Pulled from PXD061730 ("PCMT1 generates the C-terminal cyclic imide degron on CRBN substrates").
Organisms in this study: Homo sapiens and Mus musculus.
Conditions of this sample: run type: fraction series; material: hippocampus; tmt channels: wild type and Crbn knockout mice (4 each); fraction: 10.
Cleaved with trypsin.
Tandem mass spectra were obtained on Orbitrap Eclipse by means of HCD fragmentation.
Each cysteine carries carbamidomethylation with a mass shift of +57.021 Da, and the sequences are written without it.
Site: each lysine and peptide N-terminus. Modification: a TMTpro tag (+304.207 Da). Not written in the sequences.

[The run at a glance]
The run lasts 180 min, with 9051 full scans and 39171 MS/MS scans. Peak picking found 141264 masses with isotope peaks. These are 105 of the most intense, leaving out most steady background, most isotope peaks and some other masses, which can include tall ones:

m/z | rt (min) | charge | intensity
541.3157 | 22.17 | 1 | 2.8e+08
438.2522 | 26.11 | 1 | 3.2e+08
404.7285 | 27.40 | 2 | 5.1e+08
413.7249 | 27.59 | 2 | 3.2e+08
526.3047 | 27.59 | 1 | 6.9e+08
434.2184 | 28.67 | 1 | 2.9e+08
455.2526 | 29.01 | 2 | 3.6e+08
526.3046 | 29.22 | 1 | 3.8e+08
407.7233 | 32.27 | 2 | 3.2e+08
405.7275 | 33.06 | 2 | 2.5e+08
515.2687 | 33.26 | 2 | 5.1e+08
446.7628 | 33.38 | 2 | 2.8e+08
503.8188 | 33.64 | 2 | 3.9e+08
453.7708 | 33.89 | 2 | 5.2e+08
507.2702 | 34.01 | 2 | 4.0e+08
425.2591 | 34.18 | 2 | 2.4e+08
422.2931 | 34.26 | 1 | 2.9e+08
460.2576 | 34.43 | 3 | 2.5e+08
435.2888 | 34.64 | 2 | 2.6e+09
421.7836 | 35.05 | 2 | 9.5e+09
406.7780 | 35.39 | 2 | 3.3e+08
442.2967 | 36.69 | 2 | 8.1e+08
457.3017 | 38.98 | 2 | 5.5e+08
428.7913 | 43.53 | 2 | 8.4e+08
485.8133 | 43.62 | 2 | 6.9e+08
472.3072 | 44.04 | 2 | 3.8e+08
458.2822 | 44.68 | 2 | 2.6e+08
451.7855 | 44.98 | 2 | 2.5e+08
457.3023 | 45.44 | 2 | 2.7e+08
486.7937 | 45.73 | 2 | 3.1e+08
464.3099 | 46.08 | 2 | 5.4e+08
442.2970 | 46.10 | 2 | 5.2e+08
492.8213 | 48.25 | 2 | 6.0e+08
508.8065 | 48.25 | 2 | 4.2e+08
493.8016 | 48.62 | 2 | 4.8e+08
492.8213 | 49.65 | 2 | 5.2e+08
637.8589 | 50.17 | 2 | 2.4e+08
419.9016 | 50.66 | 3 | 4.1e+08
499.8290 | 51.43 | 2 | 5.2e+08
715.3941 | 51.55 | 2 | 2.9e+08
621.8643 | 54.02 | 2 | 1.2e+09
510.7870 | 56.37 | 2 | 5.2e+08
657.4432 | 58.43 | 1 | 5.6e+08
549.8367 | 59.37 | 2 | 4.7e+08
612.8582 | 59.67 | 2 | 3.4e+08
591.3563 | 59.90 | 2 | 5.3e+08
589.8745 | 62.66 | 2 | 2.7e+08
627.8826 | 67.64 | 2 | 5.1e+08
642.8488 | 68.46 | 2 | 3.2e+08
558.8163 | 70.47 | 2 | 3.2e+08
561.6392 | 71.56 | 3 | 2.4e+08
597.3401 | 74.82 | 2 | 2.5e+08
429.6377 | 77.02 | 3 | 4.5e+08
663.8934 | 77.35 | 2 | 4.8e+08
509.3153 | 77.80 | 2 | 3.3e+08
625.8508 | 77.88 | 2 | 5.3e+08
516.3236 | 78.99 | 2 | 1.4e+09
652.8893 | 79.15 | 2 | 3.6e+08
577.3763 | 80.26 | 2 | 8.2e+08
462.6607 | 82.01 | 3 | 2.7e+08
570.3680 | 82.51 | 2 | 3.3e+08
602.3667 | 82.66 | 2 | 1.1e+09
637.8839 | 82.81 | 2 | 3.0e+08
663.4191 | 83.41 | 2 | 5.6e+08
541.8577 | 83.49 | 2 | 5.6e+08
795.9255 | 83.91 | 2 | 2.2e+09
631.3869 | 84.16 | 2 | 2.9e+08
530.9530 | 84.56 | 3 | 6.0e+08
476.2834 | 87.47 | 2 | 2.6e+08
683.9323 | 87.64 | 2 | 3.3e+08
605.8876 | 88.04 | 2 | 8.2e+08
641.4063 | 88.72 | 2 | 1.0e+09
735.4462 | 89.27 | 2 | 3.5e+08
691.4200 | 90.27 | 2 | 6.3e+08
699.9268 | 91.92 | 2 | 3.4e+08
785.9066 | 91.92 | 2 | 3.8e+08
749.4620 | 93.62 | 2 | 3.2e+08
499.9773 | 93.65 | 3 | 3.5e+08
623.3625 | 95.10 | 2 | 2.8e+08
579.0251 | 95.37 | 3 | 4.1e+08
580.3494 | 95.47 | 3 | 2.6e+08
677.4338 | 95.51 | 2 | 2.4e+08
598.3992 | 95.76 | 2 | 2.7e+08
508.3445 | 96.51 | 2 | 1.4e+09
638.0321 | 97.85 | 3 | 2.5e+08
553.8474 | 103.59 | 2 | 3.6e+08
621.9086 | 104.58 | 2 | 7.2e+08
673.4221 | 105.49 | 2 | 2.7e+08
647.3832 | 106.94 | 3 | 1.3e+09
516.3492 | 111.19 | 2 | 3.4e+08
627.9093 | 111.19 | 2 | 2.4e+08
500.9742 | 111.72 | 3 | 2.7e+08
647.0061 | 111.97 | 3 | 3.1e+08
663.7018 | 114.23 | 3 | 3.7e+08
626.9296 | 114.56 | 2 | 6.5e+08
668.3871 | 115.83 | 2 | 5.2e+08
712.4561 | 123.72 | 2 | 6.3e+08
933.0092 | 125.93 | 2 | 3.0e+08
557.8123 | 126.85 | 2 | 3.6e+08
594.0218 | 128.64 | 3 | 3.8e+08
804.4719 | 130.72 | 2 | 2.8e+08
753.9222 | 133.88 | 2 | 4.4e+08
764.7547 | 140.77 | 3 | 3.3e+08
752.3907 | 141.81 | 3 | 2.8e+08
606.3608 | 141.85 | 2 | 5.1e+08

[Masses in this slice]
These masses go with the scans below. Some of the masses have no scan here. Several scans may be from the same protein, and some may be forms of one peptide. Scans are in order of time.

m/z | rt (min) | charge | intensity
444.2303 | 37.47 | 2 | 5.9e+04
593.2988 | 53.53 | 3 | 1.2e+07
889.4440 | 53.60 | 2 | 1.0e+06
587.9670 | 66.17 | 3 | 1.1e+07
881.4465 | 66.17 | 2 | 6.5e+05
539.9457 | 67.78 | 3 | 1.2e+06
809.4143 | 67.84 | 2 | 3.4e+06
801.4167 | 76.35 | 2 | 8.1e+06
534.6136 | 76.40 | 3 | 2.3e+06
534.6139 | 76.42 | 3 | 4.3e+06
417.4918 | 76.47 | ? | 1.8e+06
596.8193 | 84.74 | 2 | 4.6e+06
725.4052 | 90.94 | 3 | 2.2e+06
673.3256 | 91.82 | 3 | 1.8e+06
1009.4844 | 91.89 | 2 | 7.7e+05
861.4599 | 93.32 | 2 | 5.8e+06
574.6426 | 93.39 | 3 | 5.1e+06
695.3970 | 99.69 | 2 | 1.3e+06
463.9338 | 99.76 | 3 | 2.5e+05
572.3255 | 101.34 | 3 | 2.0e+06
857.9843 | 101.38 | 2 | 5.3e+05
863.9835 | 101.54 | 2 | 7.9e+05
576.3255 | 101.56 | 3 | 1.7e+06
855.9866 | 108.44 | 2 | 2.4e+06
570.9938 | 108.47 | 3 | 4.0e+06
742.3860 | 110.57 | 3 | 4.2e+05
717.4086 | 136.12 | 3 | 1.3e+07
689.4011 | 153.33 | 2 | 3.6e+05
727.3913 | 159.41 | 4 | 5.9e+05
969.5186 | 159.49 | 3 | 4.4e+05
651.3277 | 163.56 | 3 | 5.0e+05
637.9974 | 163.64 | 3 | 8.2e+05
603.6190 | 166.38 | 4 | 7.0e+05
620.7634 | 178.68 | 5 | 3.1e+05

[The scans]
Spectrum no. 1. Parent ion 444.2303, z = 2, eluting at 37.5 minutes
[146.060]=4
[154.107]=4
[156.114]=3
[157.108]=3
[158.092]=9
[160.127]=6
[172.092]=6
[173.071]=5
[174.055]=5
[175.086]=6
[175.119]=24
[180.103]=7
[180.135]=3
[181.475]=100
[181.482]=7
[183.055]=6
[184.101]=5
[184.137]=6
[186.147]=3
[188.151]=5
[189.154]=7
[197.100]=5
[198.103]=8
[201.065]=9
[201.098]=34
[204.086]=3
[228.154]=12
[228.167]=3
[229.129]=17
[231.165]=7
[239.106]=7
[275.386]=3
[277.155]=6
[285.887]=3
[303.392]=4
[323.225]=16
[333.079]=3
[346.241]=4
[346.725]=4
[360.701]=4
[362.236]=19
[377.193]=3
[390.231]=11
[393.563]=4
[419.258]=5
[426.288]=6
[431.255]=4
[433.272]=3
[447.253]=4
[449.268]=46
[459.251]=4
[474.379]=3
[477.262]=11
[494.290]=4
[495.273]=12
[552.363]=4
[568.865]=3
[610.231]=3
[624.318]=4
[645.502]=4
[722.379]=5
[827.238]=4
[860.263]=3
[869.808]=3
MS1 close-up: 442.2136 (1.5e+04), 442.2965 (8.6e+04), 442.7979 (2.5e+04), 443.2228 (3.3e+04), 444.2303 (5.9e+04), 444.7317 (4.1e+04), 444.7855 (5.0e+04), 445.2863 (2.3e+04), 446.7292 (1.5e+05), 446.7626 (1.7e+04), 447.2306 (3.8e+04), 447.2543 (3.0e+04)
Peak identities: -
Best match: unknown

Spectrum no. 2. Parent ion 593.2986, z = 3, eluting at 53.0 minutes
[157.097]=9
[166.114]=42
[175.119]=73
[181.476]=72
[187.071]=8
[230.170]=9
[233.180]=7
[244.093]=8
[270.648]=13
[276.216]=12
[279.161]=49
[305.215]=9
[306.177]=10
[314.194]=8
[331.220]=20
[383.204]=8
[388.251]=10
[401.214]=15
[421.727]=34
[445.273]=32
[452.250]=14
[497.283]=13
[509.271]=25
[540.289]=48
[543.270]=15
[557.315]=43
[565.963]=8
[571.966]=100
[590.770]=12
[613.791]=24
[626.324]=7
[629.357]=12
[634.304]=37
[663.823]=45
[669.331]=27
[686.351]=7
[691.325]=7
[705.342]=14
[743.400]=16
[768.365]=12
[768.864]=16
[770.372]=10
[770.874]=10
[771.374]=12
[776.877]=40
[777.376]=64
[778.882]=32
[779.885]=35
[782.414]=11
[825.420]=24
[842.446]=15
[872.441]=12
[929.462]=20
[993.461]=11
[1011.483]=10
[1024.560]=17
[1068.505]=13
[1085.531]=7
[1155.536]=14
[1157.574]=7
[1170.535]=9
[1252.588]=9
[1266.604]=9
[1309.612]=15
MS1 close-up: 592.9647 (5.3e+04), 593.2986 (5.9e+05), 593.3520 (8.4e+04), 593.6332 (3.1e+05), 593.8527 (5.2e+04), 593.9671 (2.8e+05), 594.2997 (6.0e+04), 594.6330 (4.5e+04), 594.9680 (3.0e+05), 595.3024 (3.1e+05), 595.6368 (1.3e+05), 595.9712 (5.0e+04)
Peak identities:
ion	m/z
int GV	157.097
y2 2+	166.114
y1	175.119
int GE	187.071
int GGE	244.093
y4-NH3 2+	270.648
y4 2+	279.161
cleaved tag	305.215
y2-NH3	314.194
y2	331.220
int PER	383.204
y7 2+	421.727
b2-CH4SO	445.273
b1	452.250
b2	509.271
y4-NH3	540.289
y10 2+	543.270
y4	557.315
p-CH4SO 3+	571.966
b4-CH4SO	629.357
y13 2+	663.823
y5-NH3	669.331
y5	686.351
b6-CH4SO	743.400
y7-NH3	825.420
y7	842.446
b7-CH4SO	872.441
b8-CH4SO	929.462
b8	993.461
y9-NH3	1011.483
y10-NH3	1068.505
y10	1085.531
y11-NH3	1155.536
b10-CH4SO	1157.574
y12-NH3	1252.588
y13-NH3	1309.612
Best match: M[+15.9949]GPSGGEGVEPERR, 0.99

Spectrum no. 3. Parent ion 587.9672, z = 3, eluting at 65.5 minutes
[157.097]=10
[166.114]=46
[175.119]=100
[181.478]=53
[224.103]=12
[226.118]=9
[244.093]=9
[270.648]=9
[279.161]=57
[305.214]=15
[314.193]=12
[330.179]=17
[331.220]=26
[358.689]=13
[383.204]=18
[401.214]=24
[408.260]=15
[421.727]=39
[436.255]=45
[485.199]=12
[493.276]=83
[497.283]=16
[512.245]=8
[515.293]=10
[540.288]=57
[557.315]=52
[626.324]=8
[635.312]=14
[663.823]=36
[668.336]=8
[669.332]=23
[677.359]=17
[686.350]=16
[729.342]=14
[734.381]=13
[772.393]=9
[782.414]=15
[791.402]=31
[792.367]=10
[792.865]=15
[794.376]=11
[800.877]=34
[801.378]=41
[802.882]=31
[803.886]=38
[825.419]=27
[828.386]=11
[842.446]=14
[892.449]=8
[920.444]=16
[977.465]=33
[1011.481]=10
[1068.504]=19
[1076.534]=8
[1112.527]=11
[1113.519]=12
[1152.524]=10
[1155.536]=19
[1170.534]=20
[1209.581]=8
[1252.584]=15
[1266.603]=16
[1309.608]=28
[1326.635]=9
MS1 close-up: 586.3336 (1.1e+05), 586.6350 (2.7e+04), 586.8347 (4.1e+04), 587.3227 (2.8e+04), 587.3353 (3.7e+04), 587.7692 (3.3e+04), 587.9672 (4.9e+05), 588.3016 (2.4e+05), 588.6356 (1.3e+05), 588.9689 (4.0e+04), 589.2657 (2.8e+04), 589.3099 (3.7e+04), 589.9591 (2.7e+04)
Relative to scan 2, the neutral mass is about 15.99 Da lighter. Recurring here: that scan's y2, y2 2+, y4, y4 2+, y5, y7, y7 2+ and y13 2+. Moved by the same mass: that scan's b1 to 436.255, b2 to 493.276, b8 to 977.465.
Peak identities:
ion	m/z
int GV	157.097
y2 2+	166.114
y1	175.119
int GGE	244.093
y4-NH3 2+	270.648
y4 2+	279.161
cleaved tag	305.214
y2-NH3	314.193
y2	331.220
int PER	383.204
a1	408.260
y7 2+	421.727
b1	436.255
int PSGGEG	485.199
b2	493.276
int EPER	512.245
y4-NH3	540.288
y4	557.315
y12 2+	635.312
y13 2+	663.823
y5-NH3	669.332
b4	677.359
y5	686.350
b5	734.381
b6	791.402
y7-NH3	825.419
y7	842.446
a7	892.449
b7	920.444
b8	977.465
y9-NH3	1011.481
y10-NH3	1068.504
b9	1076.534
y11-NH3	1155.536
y12-NH3	1252.584
y13-NH3	1309.608
y13	1326.635
Best match: MGPSGGEGVEPERR, 0.99

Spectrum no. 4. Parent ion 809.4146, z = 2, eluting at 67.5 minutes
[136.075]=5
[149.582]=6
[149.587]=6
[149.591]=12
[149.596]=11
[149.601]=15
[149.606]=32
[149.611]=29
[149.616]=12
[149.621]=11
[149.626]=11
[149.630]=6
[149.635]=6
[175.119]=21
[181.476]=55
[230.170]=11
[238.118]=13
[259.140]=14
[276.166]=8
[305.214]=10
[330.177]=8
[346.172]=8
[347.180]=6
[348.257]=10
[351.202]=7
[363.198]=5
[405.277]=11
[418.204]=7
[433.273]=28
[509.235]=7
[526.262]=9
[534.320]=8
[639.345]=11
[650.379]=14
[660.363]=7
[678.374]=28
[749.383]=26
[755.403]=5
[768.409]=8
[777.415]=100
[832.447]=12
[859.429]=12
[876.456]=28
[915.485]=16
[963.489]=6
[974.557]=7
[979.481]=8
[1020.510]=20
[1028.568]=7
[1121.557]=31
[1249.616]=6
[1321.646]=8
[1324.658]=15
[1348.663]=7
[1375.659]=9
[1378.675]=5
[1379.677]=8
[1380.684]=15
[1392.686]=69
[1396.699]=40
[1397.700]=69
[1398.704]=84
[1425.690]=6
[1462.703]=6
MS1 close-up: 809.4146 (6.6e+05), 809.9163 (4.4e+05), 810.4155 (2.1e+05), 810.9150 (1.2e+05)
Peak identities:
ion	m/z
immonium Y	136.075
y1	175.119
y2-NH3	259.140
y2	276.166
cleaved tag	305.214
y3-NH3	346.172
y3	363.198
a1	405.277
b1	433.273
y4-NH3	509.235
y4	526.262
b2	534.320
y5	639.345
a4	650.379
b4-H2O	660.363
b4	678.374
p-CH4SO 2+	777.415
b6	832.447
y8-CH4SO	876.456
b7-CH4SO	915.485
y9-CH4SO	963.489
b7	979.481
y10-CH4SO	1020.510
b8-CH4SO	1028.568
y11-CH4SO	1121.557
b10-H2O	1324.658
b11-H2O	1425.690
Best match: QTGSPGM[+15.9949]IYSTR, 0.99

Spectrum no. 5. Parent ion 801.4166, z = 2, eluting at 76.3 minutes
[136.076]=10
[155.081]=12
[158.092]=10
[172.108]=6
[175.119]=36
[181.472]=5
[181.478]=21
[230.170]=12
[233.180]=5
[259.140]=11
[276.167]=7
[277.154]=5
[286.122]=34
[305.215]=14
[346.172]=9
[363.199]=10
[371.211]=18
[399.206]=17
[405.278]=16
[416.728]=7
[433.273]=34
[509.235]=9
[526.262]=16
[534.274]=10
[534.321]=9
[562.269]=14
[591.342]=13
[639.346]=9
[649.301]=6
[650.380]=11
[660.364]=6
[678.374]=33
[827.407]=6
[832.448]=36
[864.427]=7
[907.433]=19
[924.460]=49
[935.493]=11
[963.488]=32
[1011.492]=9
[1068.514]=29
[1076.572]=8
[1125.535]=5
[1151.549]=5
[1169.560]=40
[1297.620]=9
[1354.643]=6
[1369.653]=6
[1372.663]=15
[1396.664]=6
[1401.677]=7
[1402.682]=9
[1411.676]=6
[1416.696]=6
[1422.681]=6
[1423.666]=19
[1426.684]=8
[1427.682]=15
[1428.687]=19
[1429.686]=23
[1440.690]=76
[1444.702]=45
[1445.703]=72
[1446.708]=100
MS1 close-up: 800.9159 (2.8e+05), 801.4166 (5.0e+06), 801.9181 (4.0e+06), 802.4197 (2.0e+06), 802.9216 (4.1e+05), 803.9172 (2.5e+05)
Compared with scan 4, the neutral mass is about 16.00 Da lighter. Recurring here: that scan's b2, b4, b6, y1, y2, y3, y4 and y5. Shifted by that mass: scan 4's b7 to 963.488.
Peak identities:
ion	m/z
immonium Y	136.076
int PG	155.081
y1-NH3	158.092
y1	175.119
y2-NH3	259.140
y2	276.167
int IY	277.154
int PGM	286.122
cleaved tag	305.215
y3-NH3	346.172
y3	363.199
int PGMI	399.206
a1	405.278
b1	433.273
y4-NH3	509.235
y4	526.262
b2	534.321
int PGMIY	562.269
b3	591.342
y5	639.346
int PGMIYS	649.301
a4	650.380
b4-H2O	660.364
b4	678.374
y7	827.407
b6	832.448
y8-NH3	907.433
y8	924.460
a7	935.493
b7	963.488
y9	1011.492
y10	1068.514
b8	1076.572
y11-H2O	1151.549
y11	1169.560
Best match: QTGSPGMIYSTR, 0.99

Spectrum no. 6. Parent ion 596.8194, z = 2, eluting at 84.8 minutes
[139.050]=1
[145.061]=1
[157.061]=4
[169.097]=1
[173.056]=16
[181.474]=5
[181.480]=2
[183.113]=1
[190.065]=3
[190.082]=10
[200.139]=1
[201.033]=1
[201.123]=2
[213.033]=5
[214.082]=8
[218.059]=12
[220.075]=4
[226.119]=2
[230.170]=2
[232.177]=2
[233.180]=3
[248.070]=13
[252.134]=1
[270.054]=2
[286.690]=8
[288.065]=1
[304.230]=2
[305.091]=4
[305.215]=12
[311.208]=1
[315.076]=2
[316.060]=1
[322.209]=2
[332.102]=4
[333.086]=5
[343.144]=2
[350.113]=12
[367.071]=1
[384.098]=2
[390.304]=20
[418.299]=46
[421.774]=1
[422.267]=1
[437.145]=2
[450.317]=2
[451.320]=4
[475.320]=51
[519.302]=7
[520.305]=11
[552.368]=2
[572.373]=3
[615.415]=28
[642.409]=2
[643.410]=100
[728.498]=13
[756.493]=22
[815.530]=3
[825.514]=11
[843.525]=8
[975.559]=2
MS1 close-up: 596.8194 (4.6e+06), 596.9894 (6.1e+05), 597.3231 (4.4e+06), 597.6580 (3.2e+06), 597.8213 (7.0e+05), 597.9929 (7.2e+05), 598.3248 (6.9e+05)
Peak identities:
ion	m/z
int PA	169.097
y2-NH3	173.056
int LS-H2O	183.113
int CG-CO	190.065
y2	190.082
int LS	201.123
int CG	218.059
int SC-CO	220.075
int GPA	226.119
int SC	248.070
int SCG	305.091
cleaved tag	305.215
y3-H2O	332.102
y3-NH3	333.086
y3	350.113
a1	390.304
b1	418.299
y4	437.145
b2	475.320
b3	572.373
a4	615.415
b4	643.410
a5	728.498
b5	756.493
a6	815.530
b6-H2O	825.514
b6	843.525
Best match: IGPALSCGN, 0.95

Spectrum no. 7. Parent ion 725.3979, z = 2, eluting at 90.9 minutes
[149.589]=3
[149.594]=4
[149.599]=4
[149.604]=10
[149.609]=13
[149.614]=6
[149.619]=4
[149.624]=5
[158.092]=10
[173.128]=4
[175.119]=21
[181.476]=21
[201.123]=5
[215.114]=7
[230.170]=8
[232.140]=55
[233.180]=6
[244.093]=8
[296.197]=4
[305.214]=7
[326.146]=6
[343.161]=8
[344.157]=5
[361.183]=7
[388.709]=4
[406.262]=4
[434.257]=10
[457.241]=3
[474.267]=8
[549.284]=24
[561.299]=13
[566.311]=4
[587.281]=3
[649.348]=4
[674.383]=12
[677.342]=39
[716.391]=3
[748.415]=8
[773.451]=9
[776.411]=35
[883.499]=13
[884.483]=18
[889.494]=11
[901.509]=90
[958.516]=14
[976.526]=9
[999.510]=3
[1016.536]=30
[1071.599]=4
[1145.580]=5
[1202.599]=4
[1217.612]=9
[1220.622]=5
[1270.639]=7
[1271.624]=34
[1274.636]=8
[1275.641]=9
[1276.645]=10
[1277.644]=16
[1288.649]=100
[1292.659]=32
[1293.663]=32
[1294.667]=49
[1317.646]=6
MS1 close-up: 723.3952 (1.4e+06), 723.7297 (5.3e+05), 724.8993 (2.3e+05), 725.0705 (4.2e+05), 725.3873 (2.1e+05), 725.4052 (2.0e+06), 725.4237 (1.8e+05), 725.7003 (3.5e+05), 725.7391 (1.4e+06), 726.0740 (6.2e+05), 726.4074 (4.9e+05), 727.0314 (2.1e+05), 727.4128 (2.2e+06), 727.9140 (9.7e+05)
Peak identities:
ion	m/z
y1-NH3	158.092
int LS-CO	173.128
y1	175.119
int LS	201.123
y2-NH3	215.114
y2	232.140
int DQ	244.093
cleaved tag	305.214
int DQV	343.161
y3-NH3	344.157
y3	361.183
a1	406.262
b1	434.257
y4-NH3	457.241
y4	474.267
b2	549.284
y5	561.299
a3	649.348
y6	674.383
b3	677.342
p-H2O 2+	716.391
a4	748.415
y7	773.451
b4	776.411
y8-H2O	883.499
y8-NH3	884.483
b5	889.494
y8	901.509
b6-H2O	958.516
b6	976.526
y9-NH3	999.510
y9	1016.536
b7-H2O	1071.599
Best match: EDQVLSLEGR, 0.99

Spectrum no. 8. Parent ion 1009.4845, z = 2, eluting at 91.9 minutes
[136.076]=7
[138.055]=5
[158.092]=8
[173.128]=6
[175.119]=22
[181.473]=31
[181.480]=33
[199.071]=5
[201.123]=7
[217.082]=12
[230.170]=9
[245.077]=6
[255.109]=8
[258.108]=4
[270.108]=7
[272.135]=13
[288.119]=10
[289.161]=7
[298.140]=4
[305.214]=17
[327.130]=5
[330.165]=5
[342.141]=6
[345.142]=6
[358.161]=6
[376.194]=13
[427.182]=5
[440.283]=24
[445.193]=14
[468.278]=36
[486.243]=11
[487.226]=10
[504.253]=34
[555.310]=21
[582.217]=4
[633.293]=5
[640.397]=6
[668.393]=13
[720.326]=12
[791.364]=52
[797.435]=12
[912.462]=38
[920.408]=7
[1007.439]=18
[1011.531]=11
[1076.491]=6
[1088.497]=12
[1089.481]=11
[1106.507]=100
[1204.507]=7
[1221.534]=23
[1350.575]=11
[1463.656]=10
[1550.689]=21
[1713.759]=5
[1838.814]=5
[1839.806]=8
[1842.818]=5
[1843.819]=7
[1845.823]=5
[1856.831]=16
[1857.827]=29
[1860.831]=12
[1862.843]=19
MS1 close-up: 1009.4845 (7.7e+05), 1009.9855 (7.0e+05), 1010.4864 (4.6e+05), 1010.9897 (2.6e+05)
Peak identities:
ion	m/z
immonium Y	136.076
y1-NH3	158.092
int SL-CO	173.128
y1	175.119
int SE-H2O	199.071
int SL	201.123
int SE	217.082
int ED	245.077
int EQ	258.108
int SEA-H2O	270.108
y2-NH3	272.135
int SEA	288.119
y2	289.161
cleaved tag	305.214
int SEQ-H2O	327.130
int SLE	330.165
int SEQ	345.142
int LED	358.161
y3	376.194
a1	440.283
int SLED	445.193
b1	468.278
y4-H2O	486.243
y4-NH3	487.226
y4	504.253
b2	555.310
y5	633.293
a3	640.397
b3	668.393
y6	720.326
y7	791.364
b4	797.435
b5	912.462
y8	920.408
y9	1007.439
b6	1011.531
y10-H2O	1088.497
y10-NH3	1089.481
y10	1106.507
y11-NH3	1204.507
y11	1221.534
y12	1350.575
y13	1463.656
y14	1550.689
Best match: YSLEDVSEASEQSNR, 0.99

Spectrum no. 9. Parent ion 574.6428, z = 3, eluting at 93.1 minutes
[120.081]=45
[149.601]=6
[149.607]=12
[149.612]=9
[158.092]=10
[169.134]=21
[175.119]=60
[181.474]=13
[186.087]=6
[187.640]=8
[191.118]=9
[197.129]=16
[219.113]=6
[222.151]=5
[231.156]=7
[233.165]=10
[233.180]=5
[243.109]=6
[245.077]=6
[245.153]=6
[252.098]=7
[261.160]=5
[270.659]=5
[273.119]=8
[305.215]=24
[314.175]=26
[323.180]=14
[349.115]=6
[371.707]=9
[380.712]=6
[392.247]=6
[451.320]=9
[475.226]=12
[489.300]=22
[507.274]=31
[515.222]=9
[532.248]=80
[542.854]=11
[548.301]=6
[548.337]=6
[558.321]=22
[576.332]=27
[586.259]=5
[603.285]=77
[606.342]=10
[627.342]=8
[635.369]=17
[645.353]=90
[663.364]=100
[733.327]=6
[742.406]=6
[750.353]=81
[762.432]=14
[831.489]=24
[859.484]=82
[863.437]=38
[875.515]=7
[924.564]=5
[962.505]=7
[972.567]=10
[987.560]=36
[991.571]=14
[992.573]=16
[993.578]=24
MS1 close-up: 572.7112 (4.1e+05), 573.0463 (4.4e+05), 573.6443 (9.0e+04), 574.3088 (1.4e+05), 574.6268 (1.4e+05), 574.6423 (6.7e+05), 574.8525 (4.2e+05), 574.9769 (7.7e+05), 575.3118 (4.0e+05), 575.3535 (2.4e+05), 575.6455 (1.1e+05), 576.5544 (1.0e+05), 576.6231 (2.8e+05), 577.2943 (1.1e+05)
Peak identities:
ion	m/z
immonium F	120.081
y1-NH3	158.092
int PV-CO	169.134
y1	175.119
int GQ	186.087
int FA-CO	191.118
int PV	197.129
int FA	219.113
int IF-CO	233.165
int GGQ	243.109
int IF	261.160
y2-NH3	273.119
cleaved tag	305.215
y4	475.226
b2	489.300
y5-NH3	515.222
y5	532.248
a3	548.337
b3-H2O	558.321
b3	576.332
y6-NH3	586.259
y6	603.285
a4	635.369
b4-H2O	645.353
b4	663.364
y7-NH3	733.327
b5-H2O	742.406
y7	750.353
a6	831.489
b6	859.484
y8	863.437
y9	962.505
b7	972.567
Best match: PSSSPVIFAGGQDR, 0.99

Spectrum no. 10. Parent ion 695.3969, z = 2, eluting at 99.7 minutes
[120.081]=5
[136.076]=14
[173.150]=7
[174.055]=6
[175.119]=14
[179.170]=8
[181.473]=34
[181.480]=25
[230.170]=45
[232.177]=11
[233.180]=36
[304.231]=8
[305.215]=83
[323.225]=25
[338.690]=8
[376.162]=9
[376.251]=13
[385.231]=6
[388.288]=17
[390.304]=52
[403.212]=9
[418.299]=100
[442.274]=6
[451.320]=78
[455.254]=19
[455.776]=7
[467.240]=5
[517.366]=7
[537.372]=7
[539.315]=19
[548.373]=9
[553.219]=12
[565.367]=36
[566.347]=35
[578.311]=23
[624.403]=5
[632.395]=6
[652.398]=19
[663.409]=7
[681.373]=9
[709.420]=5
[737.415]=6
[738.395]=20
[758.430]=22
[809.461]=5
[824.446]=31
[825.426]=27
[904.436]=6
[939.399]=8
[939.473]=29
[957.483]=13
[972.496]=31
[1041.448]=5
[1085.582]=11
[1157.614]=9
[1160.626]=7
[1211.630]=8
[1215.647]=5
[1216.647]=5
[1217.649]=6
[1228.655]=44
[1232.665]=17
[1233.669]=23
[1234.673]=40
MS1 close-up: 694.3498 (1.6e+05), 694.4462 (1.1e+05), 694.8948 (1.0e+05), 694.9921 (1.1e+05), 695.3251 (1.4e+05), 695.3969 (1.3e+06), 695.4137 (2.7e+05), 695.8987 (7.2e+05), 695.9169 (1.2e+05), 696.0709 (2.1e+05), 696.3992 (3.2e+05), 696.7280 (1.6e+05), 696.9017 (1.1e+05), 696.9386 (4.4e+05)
Peak identities:
ion	m/z
immonium F	120.081
cleaved tag	305.215
a1	390.304
b1	418.299
y1	451.320
a2	537.372
b2	565.367
y2	566.347
a3	624.403
b3	652.398
y3	681.373
b4	709.420
y4	738.395
b5	824.446
y5	825.426
b6	939.473
y6	972.496
Best match: LFSGDDK, 0.99

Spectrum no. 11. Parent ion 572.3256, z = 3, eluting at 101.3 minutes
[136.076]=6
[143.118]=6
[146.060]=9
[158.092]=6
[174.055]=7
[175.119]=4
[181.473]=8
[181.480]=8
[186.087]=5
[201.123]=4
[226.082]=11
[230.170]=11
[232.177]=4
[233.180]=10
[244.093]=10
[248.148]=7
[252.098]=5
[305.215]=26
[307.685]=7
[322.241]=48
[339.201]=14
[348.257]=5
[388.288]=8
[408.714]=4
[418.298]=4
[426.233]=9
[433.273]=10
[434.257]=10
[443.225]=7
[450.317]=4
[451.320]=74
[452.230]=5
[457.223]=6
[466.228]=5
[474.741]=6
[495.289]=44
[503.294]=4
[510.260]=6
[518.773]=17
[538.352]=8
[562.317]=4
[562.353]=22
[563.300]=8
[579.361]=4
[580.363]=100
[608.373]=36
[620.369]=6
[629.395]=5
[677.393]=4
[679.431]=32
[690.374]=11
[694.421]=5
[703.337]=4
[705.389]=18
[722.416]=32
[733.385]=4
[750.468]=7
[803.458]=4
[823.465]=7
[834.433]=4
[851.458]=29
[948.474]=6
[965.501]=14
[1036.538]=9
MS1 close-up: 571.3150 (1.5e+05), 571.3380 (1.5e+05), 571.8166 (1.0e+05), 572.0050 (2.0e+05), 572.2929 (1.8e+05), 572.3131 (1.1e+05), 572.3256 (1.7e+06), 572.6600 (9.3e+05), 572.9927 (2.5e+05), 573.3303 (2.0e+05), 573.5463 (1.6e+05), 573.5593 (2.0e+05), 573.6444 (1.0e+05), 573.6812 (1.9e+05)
Peak identities:
ion	m/z
int NA-CO	158.092
int NA	186.087
int NE-H2O	226.082
int NE	244.093
cleaved tag	305.215
y1	451.320
b1	495.289
y2-H2O	562.353
y2	580.363
b2	608.373
y3	679.431
a3	694.421
b3-NH3	705.389
b3	722.416
y4	750.468
a4	823.465
b4-NH3	834.433
b4	851.458
b5-NH3	948.474
b5	965.501
b6	1036.538
Best match: W[+3.9949]LNENAVEK, 0.90

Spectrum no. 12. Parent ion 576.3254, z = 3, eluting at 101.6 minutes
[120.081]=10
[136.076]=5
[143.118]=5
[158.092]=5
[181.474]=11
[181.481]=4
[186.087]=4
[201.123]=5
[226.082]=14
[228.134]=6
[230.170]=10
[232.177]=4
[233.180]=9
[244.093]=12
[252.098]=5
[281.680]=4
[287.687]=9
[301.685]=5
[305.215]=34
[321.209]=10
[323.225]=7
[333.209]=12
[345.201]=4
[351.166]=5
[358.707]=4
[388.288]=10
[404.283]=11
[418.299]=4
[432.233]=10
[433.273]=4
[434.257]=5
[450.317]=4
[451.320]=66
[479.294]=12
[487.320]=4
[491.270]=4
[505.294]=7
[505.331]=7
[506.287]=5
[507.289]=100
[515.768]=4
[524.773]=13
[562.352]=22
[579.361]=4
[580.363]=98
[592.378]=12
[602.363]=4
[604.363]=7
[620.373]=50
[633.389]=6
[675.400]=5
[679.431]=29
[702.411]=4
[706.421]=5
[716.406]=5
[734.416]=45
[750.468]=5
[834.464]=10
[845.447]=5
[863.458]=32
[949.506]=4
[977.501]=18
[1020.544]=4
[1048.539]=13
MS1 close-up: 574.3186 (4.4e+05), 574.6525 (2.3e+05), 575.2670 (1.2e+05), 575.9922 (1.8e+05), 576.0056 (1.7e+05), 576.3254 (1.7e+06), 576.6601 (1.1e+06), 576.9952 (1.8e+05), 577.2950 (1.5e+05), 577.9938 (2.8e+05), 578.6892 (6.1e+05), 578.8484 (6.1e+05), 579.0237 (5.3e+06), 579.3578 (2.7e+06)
Compared with scan 11, this peptide measures about 12.00 Da heavier. Shared peaks include scan 11's y1, y2, y3 and y4. Shifted by that mass: scan 11's b1 to 507.289, b2 to 620.373, b3 to 734.416, b4 to 863.458, b5 to 977.501.
Peak identities:
ion	m/z
int NA-CO	158.092
int NA	186.087
int NE-H2O	226.082
int LN	228.134
int NE	244.093
y2-H2O 2+	281.680
cleaved tag	305.215
y1	451.320
a1	479.294
b1	507.289
y2-H2O	562.352
y2	580.363
a2	592.378
b2-H2O	602.363
b2	620.373
y3	679.431
a3	706.421
b3-H2O	716.406
b3	734.416
y4	750.468
b4-H2O	845.447
b4	863.458
a5	949.506
b5	977.501
a6	1020.544
b6	1048.539
Best match: W[+15.9949]LNENAVEK, 0.90

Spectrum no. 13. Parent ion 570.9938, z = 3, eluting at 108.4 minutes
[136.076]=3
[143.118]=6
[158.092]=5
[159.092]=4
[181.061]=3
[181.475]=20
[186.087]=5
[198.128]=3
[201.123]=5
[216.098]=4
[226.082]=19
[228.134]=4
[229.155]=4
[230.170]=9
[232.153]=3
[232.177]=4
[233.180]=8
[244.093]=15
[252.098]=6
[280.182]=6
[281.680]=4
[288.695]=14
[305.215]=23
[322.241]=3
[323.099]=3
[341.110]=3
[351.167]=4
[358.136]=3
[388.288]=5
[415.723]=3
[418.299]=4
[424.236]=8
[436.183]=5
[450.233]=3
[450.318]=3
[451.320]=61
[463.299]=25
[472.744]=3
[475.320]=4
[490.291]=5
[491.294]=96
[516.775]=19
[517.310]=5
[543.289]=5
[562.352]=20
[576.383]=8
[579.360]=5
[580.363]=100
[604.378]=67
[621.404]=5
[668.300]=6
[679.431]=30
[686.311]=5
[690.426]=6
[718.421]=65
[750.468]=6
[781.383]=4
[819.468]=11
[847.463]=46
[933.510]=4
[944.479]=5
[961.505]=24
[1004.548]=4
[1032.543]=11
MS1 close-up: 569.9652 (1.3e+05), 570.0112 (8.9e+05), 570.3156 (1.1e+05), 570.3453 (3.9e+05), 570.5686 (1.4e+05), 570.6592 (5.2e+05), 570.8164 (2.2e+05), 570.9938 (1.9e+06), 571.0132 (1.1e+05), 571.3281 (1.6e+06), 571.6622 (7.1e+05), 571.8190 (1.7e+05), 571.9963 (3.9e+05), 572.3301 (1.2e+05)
Relative to scan 11, the neutral mass is about 4.00 Da lighter. Recurring here: that scan's y1, y2, y3 and y4. Shifted by that mass: that scan's b1 to 491.294, b2 to 604.378, b3 to 718.421, b4 to 847.463, b5 to 961.505.
Peak identities:
ion	m/z
int NA-CO	158.092
immonium W	159.092
int NA	186.087
int NE-CO	216.098
int NE-H2O	226.082
int LN	228.134
int NE	244.093
y2-H2O 2+	281.680
cleaved tag	305.215
int NEN	358.136
y1	451.320
a1	463.299
b1	491.294
y2-H2O	562.352
a2	576.383
y2	580.363
b2	604.378
y3	679.431
a3	690.426
b3	718.421
y4	750.468
a4	819.468
b4	847.463
a5	933.510
b5-NH3	944.479
b5	961.505
a6	1004.548
b6	1032.543
Best match: WLNENAVEK, 0.99

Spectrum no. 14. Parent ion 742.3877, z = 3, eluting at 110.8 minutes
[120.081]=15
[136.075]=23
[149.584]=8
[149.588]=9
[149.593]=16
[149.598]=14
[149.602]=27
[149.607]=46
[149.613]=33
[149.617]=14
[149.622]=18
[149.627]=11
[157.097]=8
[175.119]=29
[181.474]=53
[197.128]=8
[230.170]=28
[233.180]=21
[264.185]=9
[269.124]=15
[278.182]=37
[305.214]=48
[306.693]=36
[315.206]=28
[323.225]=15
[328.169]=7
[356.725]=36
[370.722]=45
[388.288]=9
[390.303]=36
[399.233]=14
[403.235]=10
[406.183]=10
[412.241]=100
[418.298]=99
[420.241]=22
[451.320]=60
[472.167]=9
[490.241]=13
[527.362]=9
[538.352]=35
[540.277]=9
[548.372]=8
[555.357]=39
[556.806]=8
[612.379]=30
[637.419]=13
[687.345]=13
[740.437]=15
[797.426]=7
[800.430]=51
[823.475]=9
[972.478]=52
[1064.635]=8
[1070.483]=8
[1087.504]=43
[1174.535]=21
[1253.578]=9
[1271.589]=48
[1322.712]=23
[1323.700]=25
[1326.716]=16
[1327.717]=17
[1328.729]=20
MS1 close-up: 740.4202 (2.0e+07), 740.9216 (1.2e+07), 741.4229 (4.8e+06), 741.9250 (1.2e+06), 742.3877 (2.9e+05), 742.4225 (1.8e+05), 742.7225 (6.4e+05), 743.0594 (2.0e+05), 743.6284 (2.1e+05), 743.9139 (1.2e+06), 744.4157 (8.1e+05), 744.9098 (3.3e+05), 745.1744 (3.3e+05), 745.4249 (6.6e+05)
Peak identities:
ion	m/z
immonium F	120.081
immonium Y	136.075
y1	175.119
b2 2+	278.182
cleaved tag	305.214
b3 2+	306.693
b4 2+	370.722
a1	390.303
b5-H2O 2+	412.241
b1	418.298
int PSDGD	472.167
a2	527.362
y4	540.277
b2	555.357
b3	612.379
y5	687.345
b4	740.437
y6	800.430
b5-H2O	823.475
y8	972.478
y9-NH3	1070.483
y9	1087.504
y10	1174.535
y11-H2O	1253.578
y11	1271.589
Best match: IHGQTIPSDGDIFTYTR, 0.99

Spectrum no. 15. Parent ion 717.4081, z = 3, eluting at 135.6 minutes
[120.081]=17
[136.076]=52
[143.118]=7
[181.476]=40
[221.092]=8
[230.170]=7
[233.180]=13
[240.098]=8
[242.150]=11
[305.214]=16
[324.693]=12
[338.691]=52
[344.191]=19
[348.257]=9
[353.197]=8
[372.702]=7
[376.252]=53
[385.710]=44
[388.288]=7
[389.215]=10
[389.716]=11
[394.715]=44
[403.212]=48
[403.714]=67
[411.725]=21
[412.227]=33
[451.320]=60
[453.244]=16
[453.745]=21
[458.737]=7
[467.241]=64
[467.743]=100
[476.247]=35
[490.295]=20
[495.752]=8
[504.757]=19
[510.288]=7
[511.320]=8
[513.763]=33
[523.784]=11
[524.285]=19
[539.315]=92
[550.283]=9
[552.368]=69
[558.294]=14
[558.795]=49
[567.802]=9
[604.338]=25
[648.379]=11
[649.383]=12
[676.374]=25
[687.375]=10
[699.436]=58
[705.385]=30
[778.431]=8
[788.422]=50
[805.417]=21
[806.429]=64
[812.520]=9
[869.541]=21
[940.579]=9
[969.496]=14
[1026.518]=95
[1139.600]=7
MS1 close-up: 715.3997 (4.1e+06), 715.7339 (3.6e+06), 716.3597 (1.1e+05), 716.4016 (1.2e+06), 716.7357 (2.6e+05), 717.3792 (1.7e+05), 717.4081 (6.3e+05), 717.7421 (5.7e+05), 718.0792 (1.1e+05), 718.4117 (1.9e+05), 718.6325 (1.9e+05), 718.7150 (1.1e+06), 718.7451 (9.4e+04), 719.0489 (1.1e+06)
Peak identities:
ion	m/z
immonium F	120.081
immonium Y	136.076
int GLA	242.150
cleaved tag	305.214
a1	348.257
b1	376.252
y1	451.320
b2	490.295
y2	552.368
b3	604.338
b4-H2O	687.375
y3	699.436
b4	705.385
b5-H2O	788.422
b5	806.429
y4	812.520
y5	869.541
y6	940.579
b6	969.496
b7	1026.518
b8	1139.600
Best match: ANNTTYGLAAGLFTK, 0.99

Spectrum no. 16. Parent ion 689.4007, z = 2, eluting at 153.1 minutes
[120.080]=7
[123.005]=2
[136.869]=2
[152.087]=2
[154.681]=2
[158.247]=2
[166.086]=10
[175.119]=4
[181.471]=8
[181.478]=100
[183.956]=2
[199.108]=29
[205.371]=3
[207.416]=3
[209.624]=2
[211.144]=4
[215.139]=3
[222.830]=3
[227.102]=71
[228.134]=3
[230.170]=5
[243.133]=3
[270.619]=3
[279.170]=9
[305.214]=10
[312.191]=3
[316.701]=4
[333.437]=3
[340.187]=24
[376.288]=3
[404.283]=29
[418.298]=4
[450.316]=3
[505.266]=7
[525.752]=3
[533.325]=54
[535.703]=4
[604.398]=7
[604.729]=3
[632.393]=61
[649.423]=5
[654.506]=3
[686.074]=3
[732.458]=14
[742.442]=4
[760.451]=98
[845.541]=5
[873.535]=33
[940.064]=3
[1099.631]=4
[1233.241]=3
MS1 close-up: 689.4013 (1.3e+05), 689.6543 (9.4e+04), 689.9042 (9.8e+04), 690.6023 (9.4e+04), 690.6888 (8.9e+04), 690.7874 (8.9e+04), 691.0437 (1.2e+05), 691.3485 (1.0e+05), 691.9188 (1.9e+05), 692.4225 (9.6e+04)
Peak identities:
ion	m/z
immonium F	120.080
y1	166.086
int PE-CO	199.108
int LP	211.144
int EL-CO	215.139
int PE	227.102
int VQ	228.134
int EL	243.133
y2	279.170
cleaved tag	305.214
int LPE	340.187
a1	376.288
b1	404.283
y4	505.266
b2	533.325
a3	604.398
b3	632.393
a4	732.458
b4-H2O	742.442
b4	760.451
a5	845.541
b5	873.535
b7	1099.631
Best match: VEVQLPELF, 0.99

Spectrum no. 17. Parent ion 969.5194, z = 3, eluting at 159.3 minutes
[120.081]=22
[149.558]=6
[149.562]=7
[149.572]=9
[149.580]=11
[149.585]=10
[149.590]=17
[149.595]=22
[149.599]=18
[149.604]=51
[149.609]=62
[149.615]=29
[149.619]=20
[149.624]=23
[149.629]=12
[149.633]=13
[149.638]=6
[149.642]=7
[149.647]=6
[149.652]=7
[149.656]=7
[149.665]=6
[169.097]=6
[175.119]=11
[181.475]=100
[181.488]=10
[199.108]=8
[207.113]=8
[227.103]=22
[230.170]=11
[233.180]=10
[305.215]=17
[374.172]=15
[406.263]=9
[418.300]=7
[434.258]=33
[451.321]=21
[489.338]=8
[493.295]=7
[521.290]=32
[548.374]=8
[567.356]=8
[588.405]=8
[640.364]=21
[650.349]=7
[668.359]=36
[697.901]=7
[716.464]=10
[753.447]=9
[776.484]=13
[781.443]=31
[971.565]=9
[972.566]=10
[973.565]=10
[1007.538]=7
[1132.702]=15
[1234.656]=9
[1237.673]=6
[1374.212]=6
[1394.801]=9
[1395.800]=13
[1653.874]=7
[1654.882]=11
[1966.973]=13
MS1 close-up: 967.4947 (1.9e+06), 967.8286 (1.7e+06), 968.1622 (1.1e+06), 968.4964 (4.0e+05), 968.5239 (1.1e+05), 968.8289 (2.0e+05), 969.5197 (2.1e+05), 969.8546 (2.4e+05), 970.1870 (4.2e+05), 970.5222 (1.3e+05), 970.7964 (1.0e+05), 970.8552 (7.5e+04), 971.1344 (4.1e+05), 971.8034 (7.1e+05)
Peak identities:
ion	m/z
immonium F	120.081
cleaved tag	305.215
int PEF	374.172
a1	406.263
b1	434.258
y1	451.321
a2	493.295
b2	521.290
a3	640.364
b3-H2O	650.349
b3	668.359
y9 2+	697.901
a4	753.447
y4	776.484
b4	781.443
b6	1007.538
y7	1132.702
y9	1394.801
y9 isotope	1395.800
y12	1653.874
y12 isotope	1654.882
Best match: ESFLPEFVSGDFDSIRPEVK, 0.99

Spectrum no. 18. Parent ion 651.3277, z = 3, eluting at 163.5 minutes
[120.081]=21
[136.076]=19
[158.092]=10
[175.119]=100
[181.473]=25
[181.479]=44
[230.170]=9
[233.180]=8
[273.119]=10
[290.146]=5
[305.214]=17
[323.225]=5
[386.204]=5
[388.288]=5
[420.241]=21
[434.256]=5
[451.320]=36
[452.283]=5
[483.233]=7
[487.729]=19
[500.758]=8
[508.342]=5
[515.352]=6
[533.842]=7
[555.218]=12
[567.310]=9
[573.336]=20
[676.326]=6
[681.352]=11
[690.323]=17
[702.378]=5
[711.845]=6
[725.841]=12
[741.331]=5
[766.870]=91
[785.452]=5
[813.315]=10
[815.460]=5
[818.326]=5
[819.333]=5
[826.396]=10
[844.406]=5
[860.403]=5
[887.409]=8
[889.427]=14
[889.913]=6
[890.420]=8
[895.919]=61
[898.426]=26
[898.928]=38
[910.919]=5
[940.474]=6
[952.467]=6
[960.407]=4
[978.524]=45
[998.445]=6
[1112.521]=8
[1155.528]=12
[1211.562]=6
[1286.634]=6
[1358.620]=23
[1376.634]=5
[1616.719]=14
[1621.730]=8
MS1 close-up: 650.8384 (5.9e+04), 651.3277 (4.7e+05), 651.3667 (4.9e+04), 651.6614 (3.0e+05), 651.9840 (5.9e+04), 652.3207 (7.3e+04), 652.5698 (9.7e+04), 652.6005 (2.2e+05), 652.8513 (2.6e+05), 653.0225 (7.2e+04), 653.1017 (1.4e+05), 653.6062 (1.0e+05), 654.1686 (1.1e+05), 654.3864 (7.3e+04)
Peak identities:
ion	m/z
immonium F	120.081
immonium Y	136.076
y1-NH3	158.092
y1	175.119
y2-NH3	273.119
y2	290.146
cleaved tag	305.214
y3-NH3	386.204
b1	420.241
b2	567.310
y5	573.336
b3	681.352
y6	702.378
y13 2+	766.870
y7	815.460
y8	978.524
y10-NH3	1155.528
Best match: DFNVGDYIEAVLDR + a sodium ion in place of a proton (+21.982 Da) (site open), 0.90

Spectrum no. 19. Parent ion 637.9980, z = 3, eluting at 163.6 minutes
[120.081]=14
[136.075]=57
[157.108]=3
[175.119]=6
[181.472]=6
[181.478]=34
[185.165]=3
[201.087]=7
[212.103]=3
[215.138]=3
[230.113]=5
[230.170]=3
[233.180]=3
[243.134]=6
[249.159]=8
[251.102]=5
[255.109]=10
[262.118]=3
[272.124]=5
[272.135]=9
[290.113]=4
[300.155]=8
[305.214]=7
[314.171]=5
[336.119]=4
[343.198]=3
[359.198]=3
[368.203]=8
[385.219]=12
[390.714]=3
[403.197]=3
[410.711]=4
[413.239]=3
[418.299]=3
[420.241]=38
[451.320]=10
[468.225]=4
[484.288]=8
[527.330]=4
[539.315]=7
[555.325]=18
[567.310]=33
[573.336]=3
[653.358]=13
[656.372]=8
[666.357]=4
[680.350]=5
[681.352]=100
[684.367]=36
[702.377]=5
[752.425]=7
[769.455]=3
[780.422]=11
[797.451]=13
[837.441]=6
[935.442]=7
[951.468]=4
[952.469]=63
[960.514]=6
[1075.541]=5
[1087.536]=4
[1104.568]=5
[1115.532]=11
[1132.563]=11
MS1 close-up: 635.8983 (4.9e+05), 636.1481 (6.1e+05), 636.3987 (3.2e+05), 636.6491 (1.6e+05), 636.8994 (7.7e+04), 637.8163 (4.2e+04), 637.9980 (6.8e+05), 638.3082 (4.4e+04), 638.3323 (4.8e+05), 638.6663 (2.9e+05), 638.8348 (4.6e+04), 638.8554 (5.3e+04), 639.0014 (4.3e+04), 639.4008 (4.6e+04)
Peak identities: -
Best match: no peptide assigned

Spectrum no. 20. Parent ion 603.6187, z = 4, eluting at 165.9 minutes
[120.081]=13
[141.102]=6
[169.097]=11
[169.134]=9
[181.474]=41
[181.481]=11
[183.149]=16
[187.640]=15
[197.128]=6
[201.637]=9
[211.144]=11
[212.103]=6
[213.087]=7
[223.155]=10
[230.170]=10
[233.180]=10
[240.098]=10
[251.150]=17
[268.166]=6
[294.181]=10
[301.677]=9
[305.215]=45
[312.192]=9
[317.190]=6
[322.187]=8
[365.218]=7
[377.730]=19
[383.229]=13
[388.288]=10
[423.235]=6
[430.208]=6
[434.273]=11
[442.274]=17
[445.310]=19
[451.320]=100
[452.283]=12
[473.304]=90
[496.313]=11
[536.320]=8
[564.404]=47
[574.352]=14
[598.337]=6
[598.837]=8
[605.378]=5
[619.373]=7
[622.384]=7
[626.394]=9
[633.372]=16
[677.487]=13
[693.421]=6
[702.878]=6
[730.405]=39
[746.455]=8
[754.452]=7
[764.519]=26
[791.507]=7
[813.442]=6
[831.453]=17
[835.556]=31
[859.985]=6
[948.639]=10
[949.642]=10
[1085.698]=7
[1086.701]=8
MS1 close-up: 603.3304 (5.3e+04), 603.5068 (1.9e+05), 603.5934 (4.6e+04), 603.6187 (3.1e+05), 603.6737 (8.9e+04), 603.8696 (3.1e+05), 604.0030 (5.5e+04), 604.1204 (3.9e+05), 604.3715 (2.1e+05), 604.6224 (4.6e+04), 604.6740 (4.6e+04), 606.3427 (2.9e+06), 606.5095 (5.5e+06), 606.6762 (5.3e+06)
Peak identities:
ion	m/z
int PL-CO	183.149
int PL	211.144
int LH-CO	223.155
int LH	251.150
int TPL-H2O	294.181
cleaved tag	305.215
int TPL	312.192
int ALH	322.187
int PLTA	383.229
int TALH	423.235
a2	445.310
y1	451.320
b2	473.304
int PLTAL	496.313
y2	564.404
a3	574.352
int PLTALH	633.372
y3	677.487
b4	730.405
y4	764.519
b5-H2O	813.442
b5	831.453
y5	835.556
y6	948.639
y6 isotope	949.642
y7	1085.698
y7 isotope	1086.701
Best match: PAEQTPLTALHLASLIK, 0.99

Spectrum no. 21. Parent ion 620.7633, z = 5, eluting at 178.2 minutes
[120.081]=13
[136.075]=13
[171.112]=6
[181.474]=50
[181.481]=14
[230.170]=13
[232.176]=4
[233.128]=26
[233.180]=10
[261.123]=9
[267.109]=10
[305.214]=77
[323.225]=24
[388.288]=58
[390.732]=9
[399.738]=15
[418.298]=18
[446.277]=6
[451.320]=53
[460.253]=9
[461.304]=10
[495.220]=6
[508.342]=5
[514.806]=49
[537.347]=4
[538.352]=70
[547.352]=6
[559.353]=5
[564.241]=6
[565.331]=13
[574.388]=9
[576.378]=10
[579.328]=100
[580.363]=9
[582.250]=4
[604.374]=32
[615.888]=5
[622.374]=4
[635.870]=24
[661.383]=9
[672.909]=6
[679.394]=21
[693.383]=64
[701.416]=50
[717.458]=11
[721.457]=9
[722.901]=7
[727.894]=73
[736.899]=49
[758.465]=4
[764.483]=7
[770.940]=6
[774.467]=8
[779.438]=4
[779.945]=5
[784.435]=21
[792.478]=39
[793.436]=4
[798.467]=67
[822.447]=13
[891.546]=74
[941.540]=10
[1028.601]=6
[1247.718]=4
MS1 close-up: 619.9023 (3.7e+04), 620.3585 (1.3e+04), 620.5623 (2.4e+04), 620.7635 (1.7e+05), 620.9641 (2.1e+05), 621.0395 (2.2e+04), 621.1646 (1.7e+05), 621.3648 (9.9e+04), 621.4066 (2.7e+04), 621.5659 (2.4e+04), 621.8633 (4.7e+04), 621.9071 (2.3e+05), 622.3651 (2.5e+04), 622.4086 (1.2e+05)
Peak identities:
ion	m/z
immonium Y	136.075
int LG	171.112
int PY-CO	233.128
int PY	261.123
int HE	267.109
cleaved tag	305.214
y4-H2O 2+	390.732
y4 2+	399.738
b1	418.298
y1	451.320
int HEID	495.220
b7 2+	514.806
y2	538.352
int NK	547.352
b8 2+	579.328
int GNK	604.374
y5 2+	615.888
b9 2+	635.870
b4-H2O	661.383
y6 2+	672.909
b4	679.394
b10 2+	693.383
y3	701.416
int LGNK	717.458
b11-H2O 2+	727.894
b11 2+	736.899
a5	764.483
b5-H2O	774.467
b12-H2O 2+	784.435
b5	792.478
b12 2+	793.436
y4	798.467
b6	891.546
b7	1028.601
Best match: LSSSIVHEIDSILGNKPYSK, 0.99

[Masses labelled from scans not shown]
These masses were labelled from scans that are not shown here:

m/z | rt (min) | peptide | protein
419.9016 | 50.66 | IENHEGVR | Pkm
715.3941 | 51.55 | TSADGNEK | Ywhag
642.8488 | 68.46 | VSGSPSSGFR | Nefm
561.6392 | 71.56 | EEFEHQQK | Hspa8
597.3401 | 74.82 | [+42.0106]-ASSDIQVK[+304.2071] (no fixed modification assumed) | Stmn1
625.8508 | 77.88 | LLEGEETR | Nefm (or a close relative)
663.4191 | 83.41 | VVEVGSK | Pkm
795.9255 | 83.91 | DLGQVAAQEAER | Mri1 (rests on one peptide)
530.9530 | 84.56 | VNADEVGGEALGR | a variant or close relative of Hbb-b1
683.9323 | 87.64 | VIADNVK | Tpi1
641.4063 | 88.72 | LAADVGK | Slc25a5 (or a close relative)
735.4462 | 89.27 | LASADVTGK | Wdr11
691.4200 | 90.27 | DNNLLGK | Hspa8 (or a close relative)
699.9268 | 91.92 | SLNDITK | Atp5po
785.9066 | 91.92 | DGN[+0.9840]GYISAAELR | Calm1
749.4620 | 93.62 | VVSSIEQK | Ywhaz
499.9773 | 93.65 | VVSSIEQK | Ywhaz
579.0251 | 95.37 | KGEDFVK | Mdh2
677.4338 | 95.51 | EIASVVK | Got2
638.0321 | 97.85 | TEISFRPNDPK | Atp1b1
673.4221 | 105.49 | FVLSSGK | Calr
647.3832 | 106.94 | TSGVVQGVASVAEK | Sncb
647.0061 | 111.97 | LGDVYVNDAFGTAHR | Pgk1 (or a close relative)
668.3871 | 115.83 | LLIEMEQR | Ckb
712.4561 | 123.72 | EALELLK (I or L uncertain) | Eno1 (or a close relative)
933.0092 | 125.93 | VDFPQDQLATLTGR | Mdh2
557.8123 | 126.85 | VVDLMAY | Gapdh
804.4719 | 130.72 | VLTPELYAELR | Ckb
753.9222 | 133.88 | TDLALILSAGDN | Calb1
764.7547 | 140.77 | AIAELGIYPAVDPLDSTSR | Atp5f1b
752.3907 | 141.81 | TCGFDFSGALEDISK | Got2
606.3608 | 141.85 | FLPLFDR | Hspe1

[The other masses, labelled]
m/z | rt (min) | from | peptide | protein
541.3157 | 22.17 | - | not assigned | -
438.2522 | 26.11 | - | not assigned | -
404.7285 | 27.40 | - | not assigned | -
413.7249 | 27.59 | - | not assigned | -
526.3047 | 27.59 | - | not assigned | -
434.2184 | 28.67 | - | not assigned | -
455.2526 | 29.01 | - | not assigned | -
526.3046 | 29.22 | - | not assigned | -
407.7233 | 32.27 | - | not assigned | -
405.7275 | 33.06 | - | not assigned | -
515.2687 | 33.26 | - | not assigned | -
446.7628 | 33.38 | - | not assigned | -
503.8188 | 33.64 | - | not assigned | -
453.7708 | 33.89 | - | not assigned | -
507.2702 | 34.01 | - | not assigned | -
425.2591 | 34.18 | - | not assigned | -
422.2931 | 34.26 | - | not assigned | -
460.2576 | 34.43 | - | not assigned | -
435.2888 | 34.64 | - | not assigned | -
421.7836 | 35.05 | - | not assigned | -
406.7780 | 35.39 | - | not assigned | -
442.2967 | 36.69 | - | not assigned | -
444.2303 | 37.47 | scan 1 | not assigned | -
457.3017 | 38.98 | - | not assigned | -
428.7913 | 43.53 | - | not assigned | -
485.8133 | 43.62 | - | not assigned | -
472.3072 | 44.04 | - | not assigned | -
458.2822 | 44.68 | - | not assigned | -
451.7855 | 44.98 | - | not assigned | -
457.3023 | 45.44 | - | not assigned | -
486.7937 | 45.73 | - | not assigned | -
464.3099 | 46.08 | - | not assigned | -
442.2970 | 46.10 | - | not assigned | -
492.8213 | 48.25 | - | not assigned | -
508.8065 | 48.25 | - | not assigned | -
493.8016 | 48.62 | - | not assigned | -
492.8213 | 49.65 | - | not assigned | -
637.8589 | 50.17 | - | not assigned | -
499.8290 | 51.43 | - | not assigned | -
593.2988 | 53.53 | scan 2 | M[+15.9949]GPSGGEGVEPERR | Lasp1
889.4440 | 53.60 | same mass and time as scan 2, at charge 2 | M[+15.9949]GPSGGEGVEPERR | Lasp1
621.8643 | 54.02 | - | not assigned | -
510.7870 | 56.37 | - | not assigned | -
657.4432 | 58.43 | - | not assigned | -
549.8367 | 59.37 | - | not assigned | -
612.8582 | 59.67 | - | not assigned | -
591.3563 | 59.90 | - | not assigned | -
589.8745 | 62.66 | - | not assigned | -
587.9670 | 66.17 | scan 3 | MGPSGGEGVEPERR | Lasp1
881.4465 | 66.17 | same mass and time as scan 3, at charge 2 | MGPSGGEGVEPERR | Lasp1
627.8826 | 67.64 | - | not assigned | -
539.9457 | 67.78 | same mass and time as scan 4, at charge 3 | QTGSPGM[+15.9949]IYSTR | Kcnab2
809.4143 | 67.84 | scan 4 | QTGSPGM[+15.9949]IYSTR | Kcnab2
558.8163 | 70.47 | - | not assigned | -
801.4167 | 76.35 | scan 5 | QTGSPGMIYSTR | Kcnab2
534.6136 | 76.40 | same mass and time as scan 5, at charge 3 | QTGSPGMIYSTR | Kcnab2
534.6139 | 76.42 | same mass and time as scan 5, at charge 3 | QTGSPGMIYSTR | Kcnab2
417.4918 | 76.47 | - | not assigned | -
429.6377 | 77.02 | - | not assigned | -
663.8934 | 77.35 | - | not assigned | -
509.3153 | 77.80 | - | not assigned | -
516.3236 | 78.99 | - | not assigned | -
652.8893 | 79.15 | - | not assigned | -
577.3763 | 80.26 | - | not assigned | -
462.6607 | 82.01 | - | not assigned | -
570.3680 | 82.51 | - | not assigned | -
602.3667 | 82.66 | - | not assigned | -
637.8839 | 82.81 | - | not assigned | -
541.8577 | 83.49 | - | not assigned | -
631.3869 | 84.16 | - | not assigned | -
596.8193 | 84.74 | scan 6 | IGPALSCGN | Aldh1a1 (or a close relative)
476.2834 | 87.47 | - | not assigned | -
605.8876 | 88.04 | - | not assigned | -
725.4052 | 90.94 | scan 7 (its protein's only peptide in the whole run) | EDQVLSLEGR | Pars2 (rests on one peptide)
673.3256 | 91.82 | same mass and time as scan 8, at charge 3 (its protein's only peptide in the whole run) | YSLEDVSEASEQSNR | Tssc4 (rests on one peptide)
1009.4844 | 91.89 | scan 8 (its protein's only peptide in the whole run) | YSLEDVSEASEQSNR | Tssc4 (rests on one peptide)
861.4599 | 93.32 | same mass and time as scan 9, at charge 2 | PSSSPVIFAGGQDR | Pcbp2
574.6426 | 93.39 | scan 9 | PSSSPVIFAGGQDR | Pcbp2
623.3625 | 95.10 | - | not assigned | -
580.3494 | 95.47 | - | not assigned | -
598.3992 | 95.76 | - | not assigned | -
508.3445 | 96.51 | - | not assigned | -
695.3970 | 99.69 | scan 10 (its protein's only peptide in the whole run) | LFSGDDK | TECPR2 (rests on one peptide)
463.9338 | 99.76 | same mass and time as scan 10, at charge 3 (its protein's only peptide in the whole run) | LFSGDDK | TECPR2 (rests on one peptide)
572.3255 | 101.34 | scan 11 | W[+3.9949]LNENAVEK | Ahcy
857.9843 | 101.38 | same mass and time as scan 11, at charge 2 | W[+3.9949]LNENAVEK | Ahcy
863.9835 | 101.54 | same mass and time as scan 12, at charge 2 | W[+15.9949]LNENAVEK | Ahcy
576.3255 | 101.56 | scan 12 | W[+15.9949]LNENAVEK | Ahcy
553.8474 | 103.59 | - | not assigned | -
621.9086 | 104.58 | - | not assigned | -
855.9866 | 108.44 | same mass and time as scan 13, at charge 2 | WLNENAVEK | Ahcy
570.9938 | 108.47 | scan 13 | WLNENAVEK | Ahcy
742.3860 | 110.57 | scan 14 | IHGQTIPSDGDIFTYTR | Aldh1a1
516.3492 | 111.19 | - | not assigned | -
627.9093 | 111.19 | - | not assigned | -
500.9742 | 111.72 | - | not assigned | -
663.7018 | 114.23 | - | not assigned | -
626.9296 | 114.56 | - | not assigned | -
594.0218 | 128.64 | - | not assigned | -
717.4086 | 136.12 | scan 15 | ANNTTYGLAAGLFTK | Aldh1a1
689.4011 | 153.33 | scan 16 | VEVQLPELF | Kcnab2
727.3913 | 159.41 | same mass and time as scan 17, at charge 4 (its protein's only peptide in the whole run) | ESFLPEFVSGDFDSIRPEVK | Tpk1 (rests on one peptide)
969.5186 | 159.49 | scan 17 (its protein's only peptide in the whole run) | ESFLPEFVSGDFDSIRPEVK | Tpk1 (rests on one peptide)
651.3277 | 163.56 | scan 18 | DFNVGDYIEAVLDR and a sodium ion in place of a proton (+21.982 Da), position not fixed by the fragments | Pygb
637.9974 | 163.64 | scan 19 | not assigned | -
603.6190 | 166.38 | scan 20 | PAEQTPLTALHLASLIK | Aldh1a1
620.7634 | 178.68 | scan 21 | LSSSIVHEIDSILGNKPYSK | Kcnab2

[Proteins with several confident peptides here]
- Scans 4, 5, 16 and 21: 3 peptides of Voltage-gated potassium channel subunit beta-2 (Kcnab2, P62482). These scans cover residues 17-28, 225-233 and 343-362 of its 367 residues.
- Scans 6, 14, 15 and 20: 4 peptides of Aldehyde dehydrogenase 1A1 (Aldh1a1, P24549). These scans cover residues 140-156, 180-188, 194-210 and 421-435 of its 501 residues. 1 of the peptides could also come from a close relative.